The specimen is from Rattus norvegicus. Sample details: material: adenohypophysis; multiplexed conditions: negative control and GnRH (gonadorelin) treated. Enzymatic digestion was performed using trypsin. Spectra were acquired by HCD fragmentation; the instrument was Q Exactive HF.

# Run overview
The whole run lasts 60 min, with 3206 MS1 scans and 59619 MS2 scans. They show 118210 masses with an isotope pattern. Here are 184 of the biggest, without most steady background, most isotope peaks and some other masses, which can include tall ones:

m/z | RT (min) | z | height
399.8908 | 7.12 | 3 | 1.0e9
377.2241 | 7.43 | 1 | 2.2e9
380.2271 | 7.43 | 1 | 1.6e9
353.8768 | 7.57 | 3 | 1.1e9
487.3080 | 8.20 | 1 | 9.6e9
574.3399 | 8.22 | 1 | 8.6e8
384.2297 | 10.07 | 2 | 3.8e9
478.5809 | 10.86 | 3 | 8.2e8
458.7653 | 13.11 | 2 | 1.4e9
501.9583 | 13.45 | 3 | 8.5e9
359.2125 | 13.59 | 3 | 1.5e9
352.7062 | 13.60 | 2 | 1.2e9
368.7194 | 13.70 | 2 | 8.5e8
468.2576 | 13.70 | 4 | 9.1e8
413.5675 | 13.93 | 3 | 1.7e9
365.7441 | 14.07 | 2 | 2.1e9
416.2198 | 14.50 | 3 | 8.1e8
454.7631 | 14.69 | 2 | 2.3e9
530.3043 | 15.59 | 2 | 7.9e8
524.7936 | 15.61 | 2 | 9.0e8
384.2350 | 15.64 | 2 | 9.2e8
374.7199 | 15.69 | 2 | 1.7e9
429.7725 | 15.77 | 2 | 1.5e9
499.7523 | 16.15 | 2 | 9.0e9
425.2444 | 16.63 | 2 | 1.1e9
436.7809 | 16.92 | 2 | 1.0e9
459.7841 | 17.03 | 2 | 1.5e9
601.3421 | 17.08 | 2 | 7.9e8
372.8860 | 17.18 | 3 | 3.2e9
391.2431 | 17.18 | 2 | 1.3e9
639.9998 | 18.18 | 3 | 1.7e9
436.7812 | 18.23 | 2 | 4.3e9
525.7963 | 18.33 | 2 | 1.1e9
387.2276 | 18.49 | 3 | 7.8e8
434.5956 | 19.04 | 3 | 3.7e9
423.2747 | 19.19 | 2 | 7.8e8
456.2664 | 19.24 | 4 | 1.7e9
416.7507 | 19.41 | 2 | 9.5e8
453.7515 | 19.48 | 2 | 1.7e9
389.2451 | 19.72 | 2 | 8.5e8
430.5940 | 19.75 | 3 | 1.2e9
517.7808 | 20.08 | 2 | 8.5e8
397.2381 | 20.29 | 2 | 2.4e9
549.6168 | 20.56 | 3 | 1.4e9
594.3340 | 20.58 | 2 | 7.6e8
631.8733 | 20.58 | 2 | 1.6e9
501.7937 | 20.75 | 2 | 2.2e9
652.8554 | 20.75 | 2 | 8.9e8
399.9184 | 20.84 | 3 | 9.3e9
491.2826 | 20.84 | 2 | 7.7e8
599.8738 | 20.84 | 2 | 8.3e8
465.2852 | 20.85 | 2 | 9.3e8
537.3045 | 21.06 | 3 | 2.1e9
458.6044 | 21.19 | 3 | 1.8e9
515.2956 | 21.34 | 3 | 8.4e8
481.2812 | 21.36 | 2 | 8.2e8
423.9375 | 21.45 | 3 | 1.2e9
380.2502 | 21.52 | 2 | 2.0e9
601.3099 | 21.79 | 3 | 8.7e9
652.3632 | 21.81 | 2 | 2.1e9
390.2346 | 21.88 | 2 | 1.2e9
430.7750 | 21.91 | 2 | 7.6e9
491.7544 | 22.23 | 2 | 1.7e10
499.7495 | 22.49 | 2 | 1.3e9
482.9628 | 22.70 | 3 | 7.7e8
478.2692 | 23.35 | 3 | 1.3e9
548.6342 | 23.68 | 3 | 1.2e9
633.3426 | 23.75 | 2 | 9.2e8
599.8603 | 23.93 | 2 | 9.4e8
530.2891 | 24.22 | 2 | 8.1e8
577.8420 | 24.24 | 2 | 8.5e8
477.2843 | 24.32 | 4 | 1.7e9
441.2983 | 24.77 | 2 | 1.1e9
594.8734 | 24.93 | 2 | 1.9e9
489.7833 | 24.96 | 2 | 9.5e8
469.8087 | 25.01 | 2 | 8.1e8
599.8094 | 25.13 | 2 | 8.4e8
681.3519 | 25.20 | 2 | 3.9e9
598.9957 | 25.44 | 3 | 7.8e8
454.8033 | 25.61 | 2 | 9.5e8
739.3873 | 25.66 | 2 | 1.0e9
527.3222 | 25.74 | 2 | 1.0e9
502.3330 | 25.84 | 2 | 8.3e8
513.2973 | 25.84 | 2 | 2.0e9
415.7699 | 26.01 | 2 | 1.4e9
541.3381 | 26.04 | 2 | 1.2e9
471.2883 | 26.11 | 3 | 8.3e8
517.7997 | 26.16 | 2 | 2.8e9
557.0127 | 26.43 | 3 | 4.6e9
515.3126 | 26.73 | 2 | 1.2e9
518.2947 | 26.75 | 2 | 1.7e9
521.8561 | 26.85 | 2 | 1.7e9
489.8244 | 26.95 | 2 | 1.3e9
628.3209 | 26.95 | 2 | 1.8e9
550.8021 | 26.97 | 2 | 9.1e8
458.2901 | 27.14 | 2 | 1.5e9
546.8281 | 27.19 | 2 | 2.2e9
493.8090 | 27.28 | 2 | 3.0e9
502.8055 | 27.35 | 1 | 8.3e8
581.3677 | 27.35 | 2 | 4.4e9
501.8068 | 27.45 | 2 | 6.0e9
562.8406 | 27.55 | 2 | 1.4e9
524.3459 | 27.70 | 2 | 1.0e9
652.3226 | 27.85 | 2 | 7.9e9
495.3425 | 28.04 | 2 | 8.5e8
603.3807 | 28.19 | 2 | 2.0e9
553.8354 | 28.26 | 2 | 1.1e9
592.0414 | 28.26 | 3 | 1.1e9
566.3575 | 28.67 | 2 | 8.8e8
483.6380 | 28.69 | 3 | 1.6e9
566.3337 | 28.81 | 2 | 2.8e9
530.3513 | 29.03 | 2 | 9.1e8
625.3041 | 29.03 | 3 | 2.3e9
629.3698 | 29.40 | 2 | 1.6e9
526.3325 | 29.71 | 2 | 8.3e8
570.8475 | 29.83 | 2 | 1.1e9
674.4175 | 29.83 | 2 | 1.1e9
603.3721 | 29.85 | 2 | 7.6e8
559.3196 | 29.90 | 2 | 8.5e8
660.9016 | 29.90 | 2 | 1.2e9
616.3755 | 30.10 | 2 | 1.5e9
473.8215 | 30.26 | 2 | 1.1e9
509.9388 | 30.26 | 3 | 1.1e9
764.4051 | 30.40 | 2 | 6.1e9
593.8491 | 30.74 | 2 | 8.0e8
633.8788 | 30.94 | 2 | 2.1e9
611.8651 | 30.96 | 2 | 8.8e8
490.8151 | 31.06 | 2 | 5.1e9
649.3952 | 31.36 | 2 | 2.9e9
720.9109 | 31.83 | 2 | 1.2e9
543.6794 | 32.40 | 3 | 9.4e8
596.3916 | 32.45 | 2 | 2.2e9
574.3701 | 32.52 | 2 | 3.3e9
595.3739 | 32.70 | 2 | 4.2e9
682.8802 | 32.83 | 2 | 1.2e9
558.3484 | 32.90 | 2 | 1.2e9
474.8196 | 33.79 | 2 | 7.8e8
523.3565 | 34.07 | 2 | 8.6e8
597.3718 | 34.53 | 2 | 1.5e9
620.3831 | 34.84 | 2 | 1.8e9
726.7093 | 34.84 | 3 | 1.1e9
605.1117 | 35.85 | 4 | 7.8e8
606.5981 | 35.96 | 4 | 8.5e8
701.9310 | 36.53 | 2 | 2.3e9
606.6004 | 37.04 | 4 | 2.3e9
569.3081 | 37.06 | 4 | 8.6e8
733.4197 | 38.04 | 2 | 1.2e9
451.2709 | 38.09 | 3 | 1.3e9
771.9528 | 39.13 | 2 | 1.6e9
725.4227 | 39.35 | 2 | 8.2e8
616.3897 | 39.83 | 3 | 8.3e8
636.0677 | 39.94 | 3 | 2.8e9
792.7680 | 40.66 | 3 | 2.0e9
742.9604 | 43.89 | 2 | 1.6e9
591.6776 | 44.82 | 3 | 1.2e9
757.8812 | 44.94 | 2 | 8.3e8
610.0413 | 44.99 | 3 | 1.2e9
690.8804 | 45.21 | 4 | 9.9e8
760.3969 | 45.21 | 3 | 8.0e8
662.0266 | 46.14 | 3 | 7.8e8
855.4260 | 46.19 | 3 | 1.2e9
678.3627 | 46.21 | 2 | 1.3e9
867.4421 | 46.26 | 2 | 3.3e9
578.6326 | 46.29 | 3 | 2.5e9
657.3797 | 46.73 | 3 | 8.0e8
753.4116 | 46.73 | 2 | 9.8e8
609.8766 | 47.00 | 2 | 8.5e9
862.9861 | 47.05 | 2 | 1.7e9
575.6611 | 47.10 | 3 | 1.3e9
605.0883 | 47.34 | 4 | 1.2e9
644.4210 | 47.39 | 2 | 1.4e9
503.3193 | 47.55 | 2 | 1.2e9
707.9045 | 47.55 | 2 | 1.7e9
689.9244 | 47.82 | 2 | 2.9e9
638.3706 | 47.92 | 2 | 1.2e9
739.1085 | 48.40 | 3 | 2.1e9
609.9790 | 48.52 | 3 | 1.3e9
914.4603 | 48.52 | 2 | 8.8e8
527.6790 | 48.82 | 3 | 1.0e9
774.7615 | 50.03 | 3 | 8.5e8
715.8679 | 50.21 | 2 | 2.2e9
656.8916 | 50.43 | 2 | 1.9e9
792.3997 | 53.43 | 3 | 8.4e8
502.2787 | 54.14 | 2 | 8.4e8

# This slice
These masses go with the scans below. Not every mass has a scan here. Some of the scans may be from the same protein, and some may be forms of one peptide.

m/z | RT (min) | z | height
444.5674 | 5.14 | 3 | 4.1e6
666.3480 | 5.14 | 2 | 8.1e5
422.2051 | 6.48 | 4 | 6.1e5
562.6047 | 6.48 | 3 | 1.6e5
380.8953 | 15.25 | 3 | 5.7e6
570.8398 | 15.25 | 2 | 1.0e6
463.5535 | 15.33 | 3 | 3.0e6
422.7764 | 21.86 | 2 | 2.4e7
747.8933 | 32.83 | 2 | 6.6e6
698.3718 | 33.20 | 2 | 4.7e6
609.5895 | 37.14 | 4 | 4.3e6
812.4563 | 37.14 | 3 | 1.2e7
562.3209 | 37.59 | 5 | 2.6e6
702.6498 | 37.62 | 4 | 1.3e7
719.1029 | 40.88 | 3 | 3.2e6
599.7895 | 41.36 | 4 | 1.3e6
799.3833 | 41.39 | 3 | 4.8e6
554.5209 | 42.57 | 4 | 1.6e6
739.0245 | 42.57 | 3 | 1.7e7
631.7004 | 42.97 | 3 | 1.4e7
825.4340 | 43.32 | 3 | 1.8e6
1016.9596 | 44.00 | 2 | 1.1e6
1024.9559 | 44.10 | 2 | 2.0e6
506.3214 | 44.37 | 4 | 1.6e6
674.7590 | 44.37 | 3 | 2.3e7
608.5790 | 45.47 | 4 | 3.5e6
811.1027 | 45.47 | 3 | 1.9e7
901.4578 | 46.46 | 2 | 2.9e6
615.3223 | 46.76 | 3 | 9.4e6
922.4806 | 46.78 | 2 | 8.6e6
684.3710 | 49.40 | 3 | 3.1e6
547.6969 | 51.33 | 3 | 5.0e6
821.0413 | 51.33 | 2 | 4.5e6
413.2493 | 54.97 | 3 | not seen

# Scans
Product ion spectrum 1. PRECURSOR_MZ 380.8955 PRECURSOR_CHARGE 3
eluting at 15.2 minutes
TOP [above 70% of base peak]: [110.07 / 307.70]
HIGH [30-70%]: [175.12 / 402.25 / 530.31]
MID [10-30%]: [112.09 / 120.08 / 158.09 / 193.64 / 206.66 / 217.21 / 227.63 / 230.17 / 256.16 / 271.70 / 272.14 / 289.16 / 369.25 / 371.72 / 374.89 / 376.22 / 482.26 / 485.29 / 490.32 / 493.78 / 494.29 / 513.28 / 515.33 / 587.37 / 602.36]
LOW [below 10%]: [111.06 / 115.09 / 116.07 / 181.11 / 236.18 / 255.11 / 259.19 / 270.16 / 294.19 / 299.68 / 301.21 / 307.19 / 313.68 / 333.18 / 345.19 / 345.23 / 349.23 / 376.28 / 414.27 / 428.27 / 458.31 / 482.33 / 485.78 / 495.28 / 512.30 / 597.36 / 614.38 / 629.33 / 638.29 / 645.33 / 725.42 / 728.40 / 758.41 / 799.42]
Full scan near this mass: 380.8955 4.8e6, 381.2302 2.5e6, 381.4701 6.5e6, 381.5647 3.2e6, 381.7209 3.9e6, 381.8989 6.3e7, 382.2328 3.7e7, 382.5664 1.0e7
Candidate: [+229.1629]-ATHSGLGLR
P(correct): 99%
From: Neuropilin-1 (Nrp1, Q9QWJ9)
Peak assignments: imm H 110.07, imm R-NH3 112.09, y1-NH3 158.09, y1 175.12, intact tag 230.17, b3²⁺ 270.16, b1 301.21, b4²⁺ 313.68, b5-H2O²⁺ 333.18, y3 345.23, p-H2O³⁺ 374.89, b2 402.25, y4 458.31, y5 515.33, y6 602.36

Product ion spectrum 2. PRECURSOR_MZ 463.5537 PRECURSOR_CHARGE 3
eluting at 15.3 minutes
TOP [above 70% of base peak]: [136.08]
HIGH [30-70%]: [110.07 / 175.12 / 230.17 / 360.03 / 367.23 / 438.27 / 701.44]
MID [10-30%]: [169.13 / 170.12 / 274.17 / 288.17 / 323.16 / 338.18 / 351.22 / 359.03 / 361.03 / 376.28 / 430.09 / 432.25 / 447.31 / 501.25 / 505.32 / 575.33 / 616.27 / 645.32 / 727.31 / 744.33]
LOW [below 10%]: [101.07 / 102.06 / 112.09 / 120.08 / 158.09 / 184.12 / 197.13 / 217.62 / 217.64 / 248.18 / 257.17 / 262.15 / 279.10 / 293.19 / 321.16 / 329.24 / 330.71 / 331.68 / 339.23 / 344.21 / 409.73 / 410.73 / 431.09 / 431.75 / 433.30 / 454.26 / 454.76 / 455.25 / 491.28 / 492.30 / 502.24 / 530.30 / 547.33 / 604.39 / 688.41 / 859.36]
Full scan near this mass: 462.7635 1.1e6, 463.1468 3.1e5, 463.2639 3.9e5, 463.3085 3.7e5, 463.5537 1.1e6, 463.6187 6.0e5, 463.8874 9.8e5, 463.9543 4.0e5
Candidate: [+229.1629]-HYDQDYYR
P(correct): 99%
From: Spen family transcriptional repressor (Spen, F1M816)
Peak assignments: imm Q 101.07, imm H 110.07, imm R-NH3 112.09, imm Y 136.08, y1-NH3 158.09, y1 175.12, b1²⁺ 184.12, intact tag 230.17, internal YD 279.10, y2-NH3 321.16, b3²⁺ 323.16, y2 338.18, a1 339.23, b1 367.23, y3 501.25, b2 530.30, y4 616.27, b3 645.32, y5-NH3 727.31, y5 744.33, y6 859.36

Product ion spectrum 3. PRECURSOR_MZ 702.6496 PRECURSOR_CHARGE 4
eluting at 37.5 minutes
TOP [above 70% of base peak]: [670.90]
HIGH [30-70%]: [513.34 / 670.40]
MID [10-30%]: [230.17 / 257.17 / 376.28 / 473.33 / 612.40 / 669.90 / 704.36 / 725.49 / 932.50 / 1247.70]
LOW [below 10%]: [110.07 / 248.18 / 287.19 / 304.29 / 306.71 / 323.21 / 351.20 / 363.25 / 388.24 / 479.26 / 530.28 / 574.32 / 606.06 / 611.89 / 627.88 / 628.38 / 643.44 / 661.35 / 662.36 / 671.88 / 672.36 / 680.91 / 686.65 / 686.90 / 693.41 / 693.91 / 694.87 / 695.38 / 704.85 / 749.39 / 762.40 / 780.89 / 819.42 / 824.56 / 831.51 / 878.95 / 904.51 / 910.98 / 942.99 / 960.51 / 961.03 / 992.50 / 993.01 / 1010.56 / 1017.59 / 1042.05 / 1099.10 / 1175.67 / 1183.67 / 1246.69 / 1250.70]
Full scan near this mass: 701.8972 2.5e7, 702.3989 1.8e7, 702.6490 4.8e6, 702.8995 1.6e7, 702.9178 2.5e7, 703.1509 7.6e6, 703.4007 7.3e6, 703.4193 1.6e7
Candidate: [+229.1629]-GAGDAMEN[+0.9840]GK[+229.1629]P[+15.9949]GPVQVVLVHK[+229.1629]
P(correct): 65%
Alternatives: [+229.1629]-GAGDAM[+15.9949]EN[+0.9840]GK[+229.1629]PGPVQVVLVHK[+229.1629], probability 30%
The doubt is over which residue is modified.
From: Similar to RIKEN cDNA 5730596K20 (Predicted) (RGD1309871_predicted, A6HZQ2)
Peak assignments (first sequence): imm H 110.07, intact tag 230.17, y2²⁺ 257.17, b1 287.19, y3²⁺ 306.71, y4²⁺ 363.25, y1 376.28, y2 513.34, b4 530.28, y3 612.40, y4 725.49, b12²⁺ 780.89, y5 824.56, b14²⁺ 878.95, b15²⁺ 942.99, b17²⁺ 1042.05

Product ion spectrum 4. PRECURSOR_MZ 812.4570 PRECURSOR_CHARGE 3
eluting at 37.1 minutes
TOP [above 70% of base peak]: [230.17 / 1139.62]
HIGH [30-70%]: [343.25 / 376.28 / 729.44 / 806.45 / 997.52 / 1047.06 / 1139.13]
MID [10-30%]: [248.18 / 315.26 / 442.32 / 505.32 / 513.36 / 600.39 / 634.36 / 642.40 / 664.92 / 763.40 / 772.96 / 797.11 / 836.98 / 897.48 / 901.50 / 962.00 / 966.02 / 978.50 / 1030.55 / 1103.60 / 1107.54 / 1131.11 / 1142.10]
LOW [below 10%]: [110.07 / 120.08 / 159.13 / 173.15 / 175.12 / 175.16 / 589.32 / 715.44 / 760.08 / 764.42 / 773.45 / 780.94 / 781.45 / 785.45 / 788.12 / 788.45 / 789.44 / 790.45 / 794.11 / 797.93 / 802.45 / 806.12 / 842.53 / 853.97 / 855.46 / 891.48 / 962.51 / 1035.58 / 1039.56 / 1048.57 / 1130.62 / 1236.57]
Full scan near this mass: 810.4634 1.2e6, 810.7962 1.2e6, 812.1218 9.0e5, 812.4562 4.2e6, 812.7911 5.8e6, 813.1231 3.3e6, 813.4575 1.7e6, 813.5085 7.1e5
Candidate: [+229.1629]-LVAESLK[+229.1629]EESQEEEK[+229.1629]
P(correct): 99%
From: Anoctamin (Ano10, A0ABK0LE79)
Peak assignments: intact tag 230.17, a1 315.26, b1 343.25, y1 376.28, b2 442.32, y2 505.32, b3 513.36, b7²⁺ 600.39, y3 634.36, b4 642.40, b8²⁺ 664.92, b5 729.44, y4 763.40, b10²⁺ 772.96, p-H2O³⁺ 806.45, b11²⁺ 836.98, b6 842.53, y10²⁺ 853.97, y5 891.48, y11²⁺ 897.48, b12²⁺ 901.50, y12²⁺ 962.00, b13²⁺ 966.02, y6 978.50, y13²⁺ 997.52, b14²⁺ 1030.55, y14²⁺ 1047.06, y7 1107.54, y8 1236.57

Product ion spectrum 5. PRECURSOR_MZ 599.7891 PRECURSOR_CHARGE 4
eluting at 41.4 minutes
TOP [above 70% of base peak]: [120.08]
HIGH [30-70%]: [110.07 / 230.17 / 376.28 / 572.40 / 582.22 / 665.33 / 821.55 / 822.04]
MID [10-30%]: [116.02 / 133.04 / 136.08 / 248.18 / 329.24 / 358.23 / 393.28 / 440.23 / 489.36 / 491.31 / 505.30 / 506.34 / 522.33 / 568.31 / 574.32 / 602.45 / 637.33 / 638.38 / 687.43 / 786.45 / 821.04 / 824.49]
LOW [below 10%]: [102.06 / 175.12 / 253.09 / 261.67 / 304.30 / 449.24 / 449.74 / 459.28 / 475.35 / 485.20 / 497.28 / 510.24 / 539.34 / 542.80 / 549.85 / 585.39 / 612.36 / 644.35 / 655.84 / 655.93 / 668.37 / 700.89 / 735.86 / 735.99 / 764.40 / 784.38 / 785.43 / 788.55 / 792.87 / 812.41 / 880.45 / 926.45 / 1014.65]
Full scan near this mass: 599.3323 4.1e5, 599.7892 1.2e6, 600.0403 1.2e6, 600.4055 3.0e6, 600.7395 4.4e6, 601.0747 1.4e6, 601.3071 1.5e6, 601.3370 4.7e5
Candidate: [+229.1629]-QFC[+57.0215]FNC[+57.0215]GENWHDPVK[+229.1629]
P(correct): 99%
From: RBR-type E3 ubiquitin transferase (Arih1, A0A8I5ZSJ6)
Peak assignments: imm E 102.06, imm H 110.07, imm F 120.08, imm C(cam) 133.04, intact tag 230.17, internal HD 253.09, b1 358.23, y1 376.28, y2 475.35, y6-NH3²⁺ 497.28, b2 505.30, y3 572.40, a3 637.33, y9²⁺ 655.84, b3 665.33, y4 687.43, y10²⁺ 735.86, y11-NH3²⁺ 784.38, y11²⁺ 792.87, b4 812.41, y5 824.49, b5 926.45

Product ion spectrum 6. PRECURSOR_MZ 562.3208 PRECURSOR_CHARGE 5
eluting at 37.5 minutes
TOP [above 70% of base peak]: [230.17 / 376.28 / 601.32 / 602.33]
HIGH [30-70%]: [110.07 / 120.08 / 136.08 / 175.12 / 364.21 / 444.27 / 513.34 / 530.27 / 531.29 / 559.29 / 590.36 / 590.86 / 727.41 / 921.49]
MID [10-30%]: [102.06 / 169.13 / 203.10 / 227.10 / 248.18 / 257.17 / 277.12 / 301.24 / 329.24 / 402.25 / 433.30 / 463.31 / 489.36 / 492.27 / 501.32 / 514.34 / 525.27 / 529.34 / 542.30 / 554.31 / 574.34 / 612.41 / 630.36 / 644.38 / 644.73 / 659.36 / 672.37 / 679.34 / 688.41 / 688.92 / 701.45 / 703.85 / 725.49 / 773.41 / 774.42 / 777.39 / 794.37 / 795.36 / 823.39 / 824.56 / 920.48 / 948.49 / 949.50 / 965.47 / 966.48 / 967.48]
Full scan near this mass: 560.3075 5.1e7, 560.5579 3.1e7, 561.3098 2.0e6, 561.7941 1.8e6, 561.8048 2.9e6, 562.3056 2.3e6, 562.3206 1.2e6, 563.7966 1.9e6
Candidate: [+229.1629]-GAGDAM[+15.9949]EN[+0.9840]GK[+229.1629]PGPVQVVLVHK[+229.1629]
P(correct): 85%
From: Similar to RIKEN cDNA 5730596K20 (Predicted) (RGD1309871_predicted, A6HZQ2)
Peak assignments: imm E 102.06, imm H 110.07, intact tag 230.17, y2²⁺ 257.17, y1 376.28, y2 513.34, b4 530.27, b5 601.32, y3 612.41, internal EN[+0.9840]GK[+229.1629] 659.36, y11²⁺ 701.45, b10²⁺ 703.85, y4 725.49, y5 824.56

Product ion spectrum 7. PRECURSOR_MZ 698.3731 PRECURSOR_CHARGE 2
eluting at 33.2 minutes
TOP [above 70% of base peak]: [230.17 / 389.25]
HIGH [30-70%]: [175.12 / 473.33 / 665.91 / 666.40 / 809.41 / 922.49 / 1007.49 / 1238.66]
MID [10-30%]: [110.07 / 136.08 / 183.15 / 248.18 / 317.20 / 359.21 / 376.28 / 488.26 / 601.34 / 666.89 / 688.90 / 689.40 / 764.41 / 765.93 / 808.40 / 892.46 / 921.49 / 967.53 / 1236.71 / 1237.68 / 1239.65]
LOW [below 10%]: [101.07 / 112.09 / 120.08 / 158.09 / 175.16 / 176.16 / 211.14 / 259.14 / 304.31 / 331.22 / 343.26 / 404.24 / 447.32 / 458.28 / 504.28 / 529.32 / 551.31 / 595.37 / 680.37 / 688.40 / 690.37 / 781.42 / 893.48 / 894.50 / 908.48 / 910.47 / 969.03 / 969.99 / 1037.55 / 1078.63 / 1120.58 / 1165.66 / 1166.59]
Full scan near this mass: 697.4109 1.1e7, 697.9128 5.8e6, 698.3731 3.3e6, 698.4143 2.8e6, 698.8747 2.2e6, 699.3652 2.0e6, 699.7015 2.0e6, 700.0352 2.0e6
Candidate: no peptide assigned

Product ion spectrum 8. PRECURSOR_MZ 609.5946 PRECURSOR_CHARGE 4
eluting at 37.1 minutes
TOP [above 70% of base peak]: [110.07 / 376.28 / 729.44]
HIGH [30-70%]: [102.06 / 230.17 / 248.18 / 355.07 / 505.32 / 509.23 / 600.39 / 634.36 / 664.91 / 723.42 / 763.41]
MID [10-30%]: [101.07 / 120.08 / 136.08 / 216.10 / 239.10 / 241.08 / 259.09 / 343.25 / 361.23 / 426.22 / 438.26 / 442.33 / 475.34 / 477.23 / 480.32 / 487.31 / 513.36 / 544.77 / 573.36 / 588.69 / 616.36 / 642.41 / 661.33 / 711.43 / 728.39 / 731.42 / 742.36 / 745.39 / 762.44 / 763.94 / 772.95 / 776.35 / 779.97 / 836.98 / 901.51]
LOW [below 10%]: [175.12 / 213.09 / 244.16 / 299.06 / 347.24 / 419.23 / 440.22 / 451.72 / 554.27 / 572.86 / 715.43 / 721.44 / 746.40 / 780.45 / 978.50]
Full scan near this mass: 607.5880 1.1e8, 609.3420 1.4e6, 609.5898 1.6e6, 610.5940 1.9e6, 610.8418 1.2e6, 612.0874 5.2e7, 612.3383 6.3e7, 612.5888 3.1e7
Same neutral mass as scan 4, in a different charge state and at about the same time. Recurring here: that scan's b10²⁺, b11²⁺, b12²⁺, y1, y2, y3, y4 and y6.
Candidate: [+229.1629]-LVAESLK[+229.1629]EESQEEEK[+229.1629]
P(correct): 99%
From: Anoctamin (Ano10, A0ABK0LE79)
Peak assignments: imm Q 101.07, imm E 102.06, internal SQ 216.10, intact tag 230.17, internal EE-H2O 241.08, y2-H2O²⁺ 244.16, internal EE 259.09, b1 343.25, y1 376.28, b2 442.33, y2-H2O 487.31, y2 505.32, b3 513.36, y7²⁺ 554.27, b7²⁺ 600.39, y3 634.36, b4 642.41, b8²⁺ 664.91, b5-H2O 711.43, b5 729.44, y4-H2O 745.39, y4 763.41, b10-H2O²⁺ 763.94, b10²⁺ 772.95, b11²⁺ 836.98, b12²⁺ 901.51, y6 978.50

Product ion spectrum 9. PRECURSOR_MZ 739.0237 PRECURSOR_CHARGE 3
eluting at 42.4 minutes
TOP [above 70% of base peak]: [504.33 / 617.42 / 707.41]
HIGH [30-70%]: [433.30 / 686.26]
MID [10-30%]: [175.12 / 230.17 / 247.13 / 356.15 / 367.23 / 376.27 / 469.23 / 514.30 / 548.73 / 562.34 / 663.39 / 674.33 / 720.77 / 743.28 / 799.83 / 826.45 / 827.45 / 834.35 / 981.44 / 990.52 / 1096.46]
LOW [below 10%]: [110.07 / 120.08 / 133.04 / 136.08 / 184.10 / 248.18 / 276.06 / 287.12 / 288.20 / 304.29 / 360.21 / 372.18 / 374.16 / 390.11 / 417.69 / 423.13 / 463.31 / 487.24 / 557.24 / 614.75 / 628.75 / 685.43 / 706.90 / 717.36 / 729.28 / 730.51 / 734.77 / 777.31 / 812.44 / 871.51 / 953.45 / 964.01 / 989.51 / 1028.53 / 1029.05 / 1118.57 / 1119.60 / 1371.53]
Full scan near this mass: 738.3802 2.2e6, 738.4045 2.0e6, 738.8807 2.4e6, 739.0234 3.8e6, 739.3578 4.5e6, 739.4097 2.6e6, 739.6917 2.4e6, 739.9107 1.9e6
Candidate: [+229.1629]-HFC[+57.0215]C[+57.0215]FDC[+57.0215]DNILAGK[+229.1629]
P(correct): 99%
From: Testin (Tes, Q2LAP6)
Peak assignments: imm H 110.07, imm F 120.08, imm C(cam) 133.04, intact tag 230.17, internal DC[+57.0215] 276.06, b1 367.23, y1 376.27, internal C[+57.0215]DN 390.11, b4²⁺ 417.69, internal C[+57.0215]FD 423.13, y2 433.30, y3 504.33, b2 514.30, b6²⁺ 548.73, y4 617.42, b7²⁺ 628.75, b3 674.33, b8²⁺ 686.26, y5 730.51, b9-NH3²⁺ 734.77, b9²⁺ 743.28, b10²⁺ 799.83, b4 834.35, b5 981.44, b6 1096.46, y8 1119.60, b8 1371.53

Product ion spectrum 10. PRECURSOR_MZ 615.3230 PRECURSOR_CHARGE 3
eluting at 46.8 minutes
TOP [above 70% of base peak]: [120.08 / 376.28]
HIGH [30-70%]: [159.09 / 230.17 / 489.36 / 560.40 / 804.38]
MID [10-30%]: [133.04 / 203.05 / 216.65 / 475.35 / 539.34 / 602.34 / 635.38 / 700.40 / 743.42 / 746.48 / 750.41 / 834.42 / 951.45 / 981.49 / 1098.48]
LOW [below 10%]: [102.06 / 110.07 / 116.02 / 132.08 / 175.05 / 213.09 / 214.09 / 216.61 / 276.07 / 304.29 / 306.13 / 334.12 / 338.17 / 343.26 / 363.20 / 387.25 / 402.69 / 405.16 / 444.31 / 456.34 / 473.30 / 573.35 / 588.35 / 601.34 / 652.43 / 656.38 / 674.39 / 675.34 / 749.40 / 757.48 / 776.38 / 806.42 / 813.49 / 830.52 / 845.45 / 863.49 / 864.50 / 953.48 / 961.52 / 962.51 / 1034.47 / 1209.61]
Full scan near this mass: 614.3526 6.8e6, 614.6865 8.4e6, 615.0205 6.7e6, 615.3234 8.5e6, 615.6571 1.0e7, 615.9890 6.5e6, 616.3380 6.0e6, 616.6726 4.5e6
Candidate: [+42.0106]-C[+57.0215]DK[+229.1629]EFM[+15.9949]WALK[+229.1629]
P(correct): 99%
From: Myotrophin (Mtpn, P62775)
Peak assignments: imm E 102.06, imm F 120.08, imm C(cam) 133.04, imm W 159.09, a1 175.05, b1 203.05, intact tag 230.17, internal M[+15.9949]W-CO 306.13, internal M[+15.9949]W 334.12, b3²⁺ 338.17, y1 376.28, b4²⁺ 402.69, internal M[+15.9949]WA 405.16, internal DK[+229.1629] 473.30, y2 489.36, y3 560.40, internal DK[+229.1629]E 602.34, b3 675.34, y4 746.48, internal DK[+229.1629]EF 749.40, a4 776.38, b4 804.38, b5 951.45, b6 1098.48

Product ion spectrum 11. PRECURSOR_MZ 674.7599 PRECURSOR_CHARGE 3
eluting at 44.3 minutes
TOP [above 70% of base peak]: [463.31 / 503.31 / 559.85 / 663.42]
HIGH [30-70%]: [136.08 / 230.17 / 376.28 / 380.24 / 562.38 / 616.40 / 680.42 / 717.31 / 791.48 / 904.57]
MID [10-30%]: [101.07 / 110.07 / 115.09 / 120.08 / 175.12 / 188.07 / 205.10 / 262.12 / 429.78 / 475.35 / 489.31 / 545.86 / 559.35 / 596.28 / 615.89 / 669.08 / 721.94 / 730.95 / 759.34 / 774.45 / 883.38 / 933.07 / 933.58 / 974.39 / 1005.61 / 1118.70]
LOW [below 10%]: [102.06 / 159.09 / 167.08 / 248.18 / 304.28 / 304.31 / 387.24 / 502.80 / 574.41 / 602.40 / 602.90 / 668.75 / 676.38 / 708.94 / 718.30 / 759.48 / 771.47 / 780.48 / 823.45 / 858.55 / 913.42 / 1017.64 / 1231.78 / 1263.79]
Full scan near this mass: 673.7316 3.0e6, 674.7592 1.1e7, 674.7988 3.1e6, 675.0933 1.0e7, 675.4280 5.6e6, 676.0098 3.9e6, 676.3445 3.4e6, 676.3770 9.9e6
Candidate: [+229.1629]-GK[+229.1629]DVFIIQTVSK[+229.1629]
P(correct): 99%
From: Phosphoribosyl pyrophosphate synthase-associated protein 2 (Prpsap2, O08618)
Peak assignments: imm Q 101.07, imm F 120.08, intact tag 230.17, y1 376.28, b3²⁺ 380.24, y5-H2O²⁺ 387.24, b4²⁺ 429.78, y2 463.31, b5²⁺ 503.31, b6²⁺ 559.85, y3 562.38, b7²⁺ 616.40, y4 663.42, p-H2O³⁺ 668.75, p-NH3³⁺ 669.08, b8²⁺ 680.42, b9-H2O²⁺ 721.94, b9²⁺ 730.95, b3 759.48, b10-H2O²⁺ 771.47, y5-NH3 774.45, b10²⁺ 780.48, y5 791.48, b4 858.55, y6 904.57, b5 1005.61, y7 1017.64, b6 1118.70, b7 1231.78, y9 1263.79

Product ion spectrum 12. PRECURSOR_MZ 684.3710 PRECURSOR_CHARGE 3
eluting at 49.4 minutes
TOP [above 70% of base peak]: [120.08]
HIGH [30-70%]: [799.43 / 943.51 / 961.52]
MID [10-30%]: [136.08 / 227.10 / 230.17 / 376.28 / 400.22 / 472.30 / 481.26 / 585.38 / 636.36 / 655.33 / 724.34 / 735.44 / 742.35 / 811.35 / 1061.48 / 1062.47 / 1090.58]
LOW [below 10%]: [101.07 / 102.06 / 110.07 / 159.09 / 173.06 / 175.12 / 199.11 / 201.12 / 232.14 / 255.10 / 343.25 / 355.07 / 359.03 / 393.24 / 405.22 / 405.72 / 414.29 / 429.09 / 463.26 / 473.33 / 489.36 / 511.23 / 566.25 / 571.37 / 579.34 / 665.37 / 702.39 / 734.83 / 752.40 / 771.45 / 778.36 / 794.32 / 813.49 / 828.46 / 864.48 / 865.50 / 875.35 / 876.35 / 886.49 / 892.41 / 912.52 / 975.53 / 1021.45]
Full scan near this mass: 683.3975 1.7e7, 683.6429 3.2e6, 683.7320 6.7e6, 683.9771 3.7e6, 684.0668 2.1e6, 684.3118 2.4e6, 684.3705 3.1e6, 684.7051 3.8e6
Candidate: [+229.1629]-LEIWDGFPEVGPHIGR
P(correct): 99%
From: Neuropilin-1 (Nrp1, Q9QWJ9)
Peak assignments: imm E 102.06, imm H 110.07, imm F 120.08, imm W 159.09, internal DG 173.06, y1 175.12, internal PE-CO 199.11, internal PE 227.10, intact tag 230.17, y2 232.14, b1 343.25, internal GPHI 405.22, b2 472.30, y9²⁺ 481.26, y5 579.34, b3 585.38, y6 636.36, y7 735.44, y8 864.48, b5 886.49, b6 943.51, y9 961.52, b7 1090.58
Further peaks fit a co-eluting peptide: [+229.1629]-VSC[+57.0215]SDNEFTQALTAAIPPESLTR [z=4] - b5 778.36, y7 799.43, b6 892.41, b7 1021.45

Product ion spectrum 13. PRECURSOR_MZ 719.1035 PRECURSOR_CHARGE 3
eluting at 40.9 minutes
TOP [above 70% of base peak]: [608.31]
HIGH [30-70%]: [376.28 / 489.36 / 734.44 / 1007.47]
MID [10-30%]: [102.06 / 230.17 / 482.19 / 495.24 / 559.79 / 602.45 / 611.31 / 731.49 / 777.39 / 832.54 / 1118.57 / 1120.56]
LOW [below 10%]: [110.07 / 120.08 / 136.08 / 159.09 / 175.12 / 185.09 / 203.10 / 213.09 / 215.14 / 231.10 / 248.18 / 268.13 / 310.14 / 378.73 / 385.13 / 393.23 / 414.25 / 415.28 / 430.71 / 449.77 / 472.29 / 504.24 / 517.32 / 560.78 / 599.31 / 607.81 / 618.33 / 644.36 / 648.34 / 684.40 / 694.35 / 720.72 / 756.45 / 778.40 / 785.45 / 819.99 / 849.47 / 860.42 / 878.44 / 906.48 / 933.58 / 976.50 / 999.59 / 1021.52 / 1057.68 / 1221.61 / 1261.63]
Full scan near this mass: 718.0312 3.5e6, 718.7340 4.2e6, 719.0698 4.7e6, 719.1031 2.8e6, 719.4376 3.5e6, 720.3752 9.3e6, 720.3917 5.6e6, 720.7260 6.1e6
Candidate: [+229.1629]-TSVPAAAASIVEK[+229.1629]PVTR
P(correct): 90%
From: Spen family transcriptional repressor (Spen, F1M816)
Peak assignments: imm E 102.06, y1 175.12, intact tag 230.17, y5²⁺ 415.28, y4 472.29, b3 517.32, b6 756.45, y14²⁺ 819.99

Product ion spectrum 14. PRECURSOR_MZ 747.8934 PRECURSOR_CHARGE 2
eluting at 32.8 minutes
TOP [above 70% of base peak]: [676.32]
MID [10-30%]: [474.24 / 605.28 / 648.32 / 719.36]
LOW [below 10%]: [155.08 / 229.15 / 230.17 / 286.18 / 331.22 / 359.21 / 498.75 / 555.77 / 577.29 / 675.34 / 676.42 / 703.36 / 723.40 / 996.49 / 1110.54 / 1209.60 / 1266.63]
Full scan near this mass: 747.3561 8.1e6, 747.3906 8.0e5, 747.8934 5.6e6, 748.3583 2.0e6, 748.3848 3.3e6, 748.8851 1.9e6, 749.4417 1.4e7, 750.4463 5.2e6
Candidate: [+229.1629]-HNELTGDNVGPL
P(correct): 90%
From: CDGSH iron-sulfur domain-containing protein 2 (Cisd2, A0ABK0LB68)
Peak assignments: y2 229.15, intact tag 230.17, y3 286.18, b7²⁺ 498.75, b8²⁺ 555.77, b4 723.40, b7 996.49, b8 1110.54, b9 1209.60, b10 1266.63

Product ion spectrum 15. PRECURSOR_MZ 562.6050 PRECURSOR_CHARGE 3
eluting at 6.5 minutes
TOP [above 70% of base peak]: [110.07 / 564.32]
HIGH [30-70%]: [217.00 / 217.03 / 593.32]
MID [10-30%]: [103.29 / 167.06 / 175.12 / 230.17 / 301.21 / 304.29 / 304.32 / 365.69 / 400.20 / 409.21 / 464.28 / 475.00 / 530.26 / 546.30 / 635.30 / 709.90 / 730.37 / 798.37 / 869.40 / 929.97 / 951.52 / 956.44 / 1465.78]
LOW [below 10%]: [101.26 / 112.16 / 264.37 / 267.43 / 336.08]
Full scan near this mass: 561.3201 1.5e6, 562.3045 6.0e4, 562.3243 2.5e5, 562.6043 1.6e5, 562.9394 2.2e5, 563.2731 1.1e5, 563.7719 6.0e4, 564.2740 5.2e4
Candidate: [+229.1629]-AYEHSAYGHHER
P(correct): 99%
From: Spen family transcriptional repressor (Spen, F1M816)
Peak assignments: imm H 110.07, y1 175.12, intact tag 230.17, b1 301.21, b4²⁺ 365.69, b5-H2O²⁺ 400.20, b5²⁺ 409.21, b2 464.28, b3 593.32, y5 635.30, b4 730.37, y6 798.37, y7 869.40, y8 956.44

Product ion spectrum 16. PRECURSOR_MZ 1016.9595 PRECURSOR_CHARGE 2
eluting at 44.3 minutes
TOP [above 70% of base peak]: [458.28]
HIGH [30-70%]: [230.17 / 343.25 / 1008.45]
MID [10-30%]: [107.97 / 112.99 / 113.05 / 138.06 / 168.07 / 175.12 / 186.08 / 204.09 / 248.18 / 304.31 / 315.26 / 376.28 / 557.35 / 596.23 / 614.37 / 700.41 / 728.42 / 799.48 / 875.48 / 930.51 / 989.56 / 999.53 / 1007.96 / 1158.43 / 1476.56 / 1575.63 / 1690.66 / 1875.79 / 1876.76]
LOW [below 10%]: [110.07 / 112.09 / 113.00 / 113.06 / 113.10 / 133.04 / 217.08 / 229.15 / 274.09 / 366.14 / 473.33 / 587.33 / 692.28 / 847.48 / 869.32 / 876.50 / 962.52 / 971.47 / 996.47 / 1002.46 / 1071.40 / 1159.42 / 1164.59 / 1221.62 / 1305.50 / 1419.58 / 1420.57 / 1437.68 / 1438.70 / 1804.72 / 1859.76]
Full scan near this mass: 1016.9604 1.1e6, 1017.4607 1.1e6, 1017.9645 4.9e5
Candidate: [+229.1629]-LDVGNFSW[+15.9949]GSEC[+57.0215]C[+57.0215]TR
P(correct): 90%
From: Small ribosomal subunit protein eS8 (Rps8, P62243)
Peak assignments: imm R-NH3 112.09, imm C(cam) 133.04, y1 175.12, internal SE 217.08, intact tag 230.17, a1 315.26, b1 343.25, b2 458.28, b3 557.35, y4 596.23, b4 614.37, a5 700.41, b5 728.42, a6 847.48, y7 869.32, b6 875.48, b7 962.52, p-H2O²⁺ 1007.96, p-NH3²⁺ 1008.45, y8 1071.40, y9 1158.43, b8 1164.59, b9 1221.62, y10 1305.50, b11 1437.68, y12 1476.56, y13 1575.63, y14 1690.66

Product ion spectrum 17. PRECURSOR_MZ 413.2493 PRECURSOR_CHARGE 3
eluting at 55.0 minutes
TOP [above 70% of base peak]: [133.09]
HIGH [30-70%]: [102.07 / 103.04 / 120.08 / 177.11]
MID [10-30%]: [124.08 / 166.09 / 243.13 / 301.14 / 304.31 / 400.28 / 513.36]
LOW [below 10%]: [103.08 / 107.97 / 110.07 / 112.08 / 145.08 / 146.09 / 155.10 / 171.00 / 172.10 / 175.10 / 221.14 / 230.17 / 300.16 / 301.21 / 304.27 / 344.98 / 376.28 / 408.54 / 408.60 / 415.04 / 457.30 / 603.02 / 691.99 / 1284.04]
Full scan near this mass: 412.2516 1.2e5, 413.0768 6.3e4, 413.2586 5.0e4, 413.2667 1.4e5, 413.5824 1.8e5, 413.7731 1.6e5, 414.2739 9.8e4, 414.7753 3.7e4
Candidate: no reliable match

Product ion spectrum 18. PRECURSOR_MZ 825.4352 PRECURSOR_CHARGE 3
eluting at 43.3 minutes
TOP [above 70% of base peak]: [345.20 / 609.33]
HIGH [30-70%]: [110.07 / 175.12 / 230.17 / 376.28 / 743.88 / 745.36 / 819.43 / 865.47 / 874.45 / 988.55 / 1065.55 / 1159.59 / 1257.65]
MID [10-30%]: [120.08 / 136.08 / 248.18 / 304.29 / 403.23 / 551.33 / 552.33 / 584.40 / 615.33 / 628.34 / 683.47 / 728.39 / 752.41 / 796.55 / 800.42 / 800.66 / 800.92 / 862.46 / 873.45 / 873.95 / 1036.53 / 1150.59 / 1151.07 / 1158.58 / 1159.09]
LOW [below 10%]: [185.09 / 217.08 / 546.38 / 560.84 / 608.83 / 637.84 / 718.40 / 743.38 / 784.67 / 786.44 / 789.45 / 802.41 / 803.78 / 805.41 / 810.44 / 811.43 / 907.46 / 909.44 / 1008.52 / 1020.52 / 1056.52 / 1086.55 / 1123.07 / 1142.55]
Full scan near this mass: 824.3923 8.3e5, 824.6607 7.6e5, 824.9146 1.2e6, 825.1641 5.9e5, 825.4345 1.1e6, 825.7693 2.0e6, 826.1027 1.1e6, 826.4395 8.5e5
Candidate: [+229.1629]-DPSTDK[+229.1629]DGPDIFPVEVER
P(correct): 99%
From: Spen family transcriptional repressor (Spen, F1M816)
Peak assignments: imm F 120.08, y1 175.12, internal PS 185.09, internal TD 217.08, intact tag 230.17, b1 345.20, y3 403.23, b7²⁺ 609.33, b8²⁺ 637.84, y6 728.39, b10²⁺ 743.88, b5 745.36, b11²⁺ 800.42, b11²⁺ iso1 800.92, p-H2O³⁺ 819.43, y13²⁺ 865.47, internal PSTDK[+229.1629]D 873.45, b12²⁺ 873.95, b12²⁺ iso1 874.45, y8 988.55, b15²⁺ 1036.53, y17²⁺ 1065.55, y9-NH3 1086.55, b17²⁺ 1150.59, y11 1257.65

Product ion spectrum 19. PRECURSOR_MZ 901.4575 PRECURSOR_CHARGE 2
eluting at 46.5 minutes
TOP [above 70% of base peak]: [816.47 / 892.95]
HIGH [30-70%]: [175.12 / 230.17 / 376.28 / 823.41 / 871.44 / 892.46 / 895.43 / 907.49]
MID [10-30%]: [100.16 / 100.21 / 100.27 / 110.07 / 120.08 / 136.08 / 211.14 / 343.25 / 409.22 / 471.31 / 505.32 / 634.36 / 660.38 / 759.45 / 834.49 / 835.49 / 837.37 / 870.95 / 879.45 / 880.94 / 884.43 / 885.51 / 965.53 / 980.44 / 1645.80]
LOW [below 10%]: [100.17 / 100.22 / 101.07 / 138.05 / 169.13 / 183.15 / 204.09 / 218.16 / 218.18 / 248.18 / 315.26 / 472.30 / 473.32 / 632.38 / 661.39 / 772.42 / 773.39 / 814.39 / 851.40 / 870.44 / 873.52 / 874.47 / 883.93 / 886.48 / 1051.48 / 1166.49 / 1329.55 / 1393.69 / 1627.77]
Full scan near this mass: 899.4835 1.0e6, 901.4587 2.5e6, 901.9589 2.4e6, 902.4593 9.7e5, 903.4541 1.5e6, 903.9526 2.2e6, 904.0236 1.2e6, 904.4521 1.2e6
Candidate: none found

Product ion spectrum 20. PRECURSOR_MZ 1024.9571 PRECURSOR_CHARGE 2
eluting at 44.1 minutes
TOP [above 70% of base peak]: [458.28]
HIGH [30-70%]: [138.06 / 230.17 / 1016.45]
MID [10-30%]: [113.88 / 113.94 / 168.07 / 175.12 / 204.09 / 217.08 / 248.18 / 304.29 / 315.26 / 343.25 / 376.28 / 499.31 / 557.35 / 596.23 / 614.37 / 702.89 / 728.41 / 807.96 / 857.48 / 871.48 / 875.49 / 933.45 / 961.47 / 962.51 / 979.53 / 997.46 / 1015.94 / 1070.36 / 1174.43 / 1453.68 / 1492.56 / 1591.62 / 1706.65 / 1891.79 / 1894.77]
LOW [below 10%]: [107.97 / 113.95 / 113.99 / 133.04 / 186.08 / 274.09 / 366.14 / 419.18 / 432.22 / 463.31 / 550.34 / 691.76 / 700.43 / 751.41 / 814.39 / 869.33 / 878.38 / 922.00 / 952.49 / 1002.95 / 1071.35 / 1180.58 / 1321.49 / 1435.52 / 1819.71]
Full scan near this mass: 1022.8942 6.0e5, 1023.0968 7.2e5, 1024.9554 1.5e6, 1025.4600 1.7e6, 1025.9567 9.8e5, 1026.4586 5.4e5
Compared with scan 16, the neutral mass is about 16.00 Da heavier. Shared peaks include scan 16's b3, b4, b5, b6, b7, y1, y4 and y7. Moved by the same mass: scan 16's b8 to 1180.58, b11 to 1453.68, y9 to 1174.43, y10 to 1321.49, y12 to 1492.56.
Candidate: [+229.1629]-LDVGNFSW[+31.9898]GSEC[+57.0215]C[+57.0215]TR
P(correct): 90%
From: Small ribosomal subunit protein eS8 (Rps8, P62243)
Peak assignments: imm C(cam) 133.04, y1 175.12, internal SE 217.08, intact tag 230.17, a1 315.26, b1 343.25, y3-NH3 419.18, b2 458.28, b3 557.35, y4 596.23, b4 614.37, b5 728.41, b6-H2O 857.48, y7 869.33, b6 875.49, b7 962.51, p-H2O²⁺ 1015.94, p-NH3²⁺ 1016.45, y8-NH3 1070.36, y9 1174.43, b8 1180.58, y10 1321.49, y11 1435.52, b11 1453.68, y12 1492.56, y13 1591.62, y14 1706.65

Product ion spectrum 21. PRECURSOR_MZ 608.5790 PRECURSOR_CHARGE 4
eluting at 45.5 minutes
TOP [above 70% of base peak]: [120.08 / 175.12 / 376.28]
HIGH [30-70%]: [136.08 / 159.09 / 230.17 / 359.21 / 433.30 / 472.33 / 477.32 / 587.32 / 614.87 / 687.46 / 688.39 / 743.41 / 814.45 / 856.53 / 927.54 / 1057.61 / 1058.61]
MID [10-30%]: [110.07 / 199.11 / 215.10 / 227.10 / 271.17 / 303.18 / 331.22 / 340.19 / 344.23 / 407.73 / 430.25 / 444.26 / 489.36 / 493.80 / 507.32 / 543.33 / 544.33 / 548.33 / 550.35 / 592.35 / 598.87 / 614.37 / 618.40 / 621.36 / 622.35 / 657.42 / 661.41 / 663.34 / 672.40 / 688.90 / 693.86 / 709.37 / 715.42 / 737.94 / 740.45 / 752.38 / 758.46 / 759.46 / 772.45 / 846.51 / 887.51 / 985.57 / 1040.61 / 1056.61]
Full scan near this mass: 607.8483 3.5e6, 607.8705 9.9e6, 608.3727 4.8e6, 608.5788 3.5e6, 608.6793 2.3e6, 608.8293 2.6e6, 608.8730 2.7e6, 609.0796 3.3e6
Candidate: [+229.1629]-SVQLTWTPGDDNNSPITK[+229.1629]
P(correct): 90%
From: Neuronal cell adhesion molecule (Nrcam, P97686)
Peak assignments: imm W 159.09, intact tag 230.17, y4²⁺ 344.23, y1 376.28, y2 477.32, b3 544.33, y4 687.46, y11²⁺ 693.86, b5-H2O 740.45, b5 758.46
Further peaks fit a co-eluting peptide: [+229.1629]-EAIAEALLR [z=2] - y1 175.12, b2 430.25, y4 472.33, b3 543.33, b4 614.37, y6 672.40, b5 743.41, b6 814.45, y8 856.53, b7 927.54, b8 1040.61

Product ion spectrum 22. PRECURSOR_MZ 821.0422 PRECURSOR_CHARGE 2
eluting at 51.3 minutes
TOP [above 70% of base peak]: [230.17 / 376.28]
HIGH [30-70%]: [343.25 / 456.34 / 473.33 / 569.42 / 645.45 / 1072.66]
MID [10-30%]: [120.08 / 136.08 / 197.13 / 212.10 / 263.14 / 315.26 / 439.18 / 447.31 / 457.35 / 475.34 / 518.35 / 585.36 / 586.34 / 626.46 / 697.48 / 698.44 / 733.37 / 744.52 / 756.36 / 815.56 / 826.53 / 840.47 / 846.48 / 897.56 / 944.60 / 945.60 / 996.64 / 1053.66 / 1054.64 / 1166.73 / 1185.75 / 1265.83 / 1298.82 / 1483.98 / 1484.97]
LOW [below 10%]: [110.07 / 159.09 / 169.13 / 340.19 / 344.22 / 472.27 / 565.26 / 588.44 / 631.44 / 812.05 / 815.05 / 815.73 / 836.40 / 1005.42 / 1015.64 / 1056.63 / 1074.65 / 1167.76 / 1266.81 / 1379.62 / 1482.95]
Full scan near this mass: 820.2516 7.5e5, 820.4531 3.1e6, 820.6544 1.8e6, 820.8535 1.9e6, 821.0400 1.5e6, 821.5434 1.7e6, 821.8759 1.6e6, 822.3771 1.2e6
Candidate: [+229.1629]-LLLGAEAVGLVK[+229.1629]
P(correct): 99%
From: Anoctamin (Ano10, A0ABK0LE79)
Peak assignments: intact tag 230.17, a1 315.26, b1 343.25, y1 376.28, b2 456.34, y2 475.34, b3 569.42, y3 588.44, y4 645.45, b5 697.48, y5 744.52, y6 815.56, b6 826.53, b7 897.56, y7 944.60, b8 996.64, y8 1015.64, b9 1053.66, y9-H2O 1054.64, y9 1072.66, b10 1166.73, y10 1185.75, y11 1298.82

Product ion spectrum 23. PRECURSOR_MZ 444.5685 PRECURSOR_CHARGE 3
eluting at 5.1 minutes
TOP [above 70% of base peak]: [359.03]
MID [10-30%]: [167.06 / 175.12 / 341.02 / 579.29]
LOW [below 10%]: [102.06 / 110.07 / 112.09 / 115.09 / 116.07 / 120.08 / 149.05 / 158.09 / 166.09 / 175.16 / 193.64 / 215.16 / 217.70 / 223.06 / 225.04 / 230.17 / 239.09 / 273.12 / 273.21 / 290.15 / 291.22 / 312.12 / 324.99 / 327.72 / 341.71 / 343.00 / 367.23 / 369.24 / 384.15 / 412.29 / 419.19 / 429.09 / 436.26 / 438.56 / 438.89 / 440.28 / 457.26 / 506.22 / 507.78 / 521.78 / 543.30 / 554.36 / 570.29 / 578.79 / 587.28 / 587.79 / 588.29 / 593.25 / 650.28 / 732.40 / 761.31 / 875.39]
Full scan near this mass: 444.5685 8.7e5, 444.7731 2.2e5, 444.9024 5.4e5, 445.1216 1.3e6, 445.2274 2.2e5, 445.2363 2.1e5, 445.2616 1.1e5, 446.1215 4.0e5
Candidate: [+229.1629]-RAPQGSSEDR
P(correct): 99%
From: Exosome complex component MTR3 (Exosc6, D3ZW38)
Peak assignments: imm E 102.06, imm R-NH3 112.09, y1-NH3 158.09, y1 175.12, b1²⁺ 193.64, intact tag 230.17, y2-NH3 273.12, y2 290.15, b4²⁺ 341.71, y3 419.19, p-H2O³⁺ 438.56, p-NH3³⁺ 438.89, b2-NH3 440.28, b7²⁺ 457.26, y4 506.22, b8²⁺ 521.78, b3 554.36, b9-H2O²⁺ 570.29, b9²⁺ 579.29, y5 593.25, y6 650.28, y7-NH3 761.31, y8 875.39

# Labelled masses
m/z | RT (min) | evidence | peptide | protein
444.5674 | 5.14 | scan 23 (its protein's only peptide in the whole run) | [+229.1629]-RAPQGSSEDR | Exosc6 (rests on one peptide)
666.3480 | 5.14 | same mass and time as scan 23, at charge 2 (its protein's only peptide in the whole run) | [+229.1629]-RAPQGSSEDR | Exosc6 (rests on one peptide)
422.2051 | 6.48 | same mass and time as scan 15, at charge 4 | [+229.1629]-AYEHSAYGHHER | Spen
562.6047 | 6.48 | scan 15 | [+229.1629]-AYEHSAYGHHER | Spen
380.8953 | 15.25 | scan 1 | [+229.1629]-ATHSGLGLR | Nrp1
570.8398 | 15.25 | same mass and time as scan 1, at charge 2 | [+229.1629]-ATHSGLGLR | Nrp1
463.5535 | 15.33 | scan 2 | [+229.1629]-HYDQDYYR | Spen
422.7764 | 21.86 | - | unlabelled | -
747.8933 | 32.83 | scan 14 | [+229.1629]-HNELTGDNVGPL | Cisd2
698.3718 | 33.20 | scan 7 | unlabelled | -
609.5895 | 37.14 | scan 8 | [+229.1629]-LVAESLK[+229.1629]EESQEEEK[+229.1629] | Ano10
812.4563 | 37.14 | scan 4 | [+229.1629]-LVAESLK[+229.1629]EESQEEEK[+229.1629] | Ano10
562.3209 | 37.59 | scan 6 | [+229.1629]-GAGDAM[+15.9949]EN[+0.9840]GK[+229.1629]PGPVQVVLVHK[+229.1629] | Similar to RIKEN cDNA 5730596K20 (Predicted) (A6HZQ2)
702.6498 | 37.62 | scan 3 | [+229.1629]-GAGDAMEN[+0.9840]GK[+229.1629]P[+15.9949]GPVQVVLVHK[+229.1629] (site uncertain) | Similar to RIKEN cDNA 5730596K20 (Predicted) (A6HZQ2)
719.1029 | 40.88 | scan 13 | [+229.1629]-TSVPAAAASIVEK[+229.1629]PVTR | Spen
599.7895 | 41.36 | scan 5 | [+229.1629]-QFC[+57.0215]FNC[+57.0215]GENWHDPVK[+229.1629] | Arih1
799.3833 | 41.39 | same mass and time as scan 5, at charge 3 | [+229.1629]-QFC[+57.0215]FNC[+57.0215]GENWHDPVK[+229.1629] | Arih1
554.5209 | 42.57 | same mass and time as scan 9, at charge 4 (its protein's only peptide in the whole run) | [+229.1629]-HFC[+57.0215]C[+57.0215]FDC[+57.0215]DNILAGK[+229.1629] | Tes (rests on one peptide)
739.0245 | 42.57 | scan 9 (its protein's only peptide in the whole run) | [+229.1629]-HFC[+57.0215]C[+57.0215]FDC[+57.0215]DNILAGK[+229.1629] | Tes (rests on one peptide)
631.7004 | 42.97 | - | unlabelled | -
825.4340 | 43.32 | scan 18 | [+229.1629]-DPSTDK[+229.1629]DGPDIFPVEVER | Spen
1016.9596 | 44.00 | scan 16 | [+229.1629]-LDVGNFSW[+15.9949]GSEC[+57.0215]C[+57.0215]TR | Rps8
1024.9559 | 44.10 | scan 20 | [+229.1629]-LDVGNFSW[+31.9898]GSEC[+57.0215]C[+57.0215]TR | Rps8
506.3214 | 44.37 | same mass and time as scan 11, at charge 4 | [+229.1629]-GK[+229.1629]DVFIIQTVSK[+229.1629] | Prpsap2
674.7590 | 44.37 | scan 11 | [+229.1629]-GK[+229.1629]DVFIIQTVSK[+229.1629] | Prpsap2
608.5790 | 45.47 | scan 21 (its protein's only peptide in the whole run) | [+229.1629]-SVQLTWTPGDDNNSPITK[+229.1629] | Nrcam (rests on one peptide)
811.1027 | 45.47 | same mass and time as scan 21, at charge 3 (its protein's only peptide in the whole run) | [+229.1629]-SVQLTWTPGDDNNSPITK[+229.1629] | Nrcam (rests on one peptide)
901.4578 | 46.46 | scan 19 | unlabelled | -
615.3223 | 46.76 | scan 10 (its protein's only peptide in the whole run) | [+42.0106]-C[+57.0215]DK[+229.1629]EFM[+15.9949]WALK[+229.1629] | Mtpn (rests on one peptide)
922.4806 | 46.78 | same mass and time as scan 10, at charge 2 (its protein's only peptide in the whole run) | [+42.0106]-C[+57.0215]DK[+229.1629]EFM[+15.9949]WALK[+229.1629] | Mtpn (rests on one peptide)
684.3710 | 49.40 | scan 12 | [+229.1629]-LEIWDGFPEVGPHIGR | Nrp1
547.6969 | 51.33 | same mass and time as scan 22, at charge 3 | [+229.1629]-LLLGAEAVGLVK[+229.1629] | Ano10
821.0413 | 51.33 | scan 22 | [+229.1629]-LLLGAEAVGLVK[+229.1629] | Ano10
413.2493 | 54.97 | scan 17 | unlabelled | -

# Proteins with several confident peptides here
- Scans 1 and 12: 2 peptides of Neuropilin-1 (Nrp1, Q9QWJ9). These scans cover residues 211-226 and 569-577 of its 922 residues.
- Scans 2, 13, 15 and 18: 4 peptides of Spen family transcriptional repressor (Spen, F1M816). These scans cover residues 256-267, 277-284, 1934-1950 and 2148-2165 of its 3744 residues.
- Scans 4, 8 and 22: 2 peptides of Anoctamin (Ano10, A0ABK0LE79). These scans cover residues 235-246 and 798-812 of its 844 residues.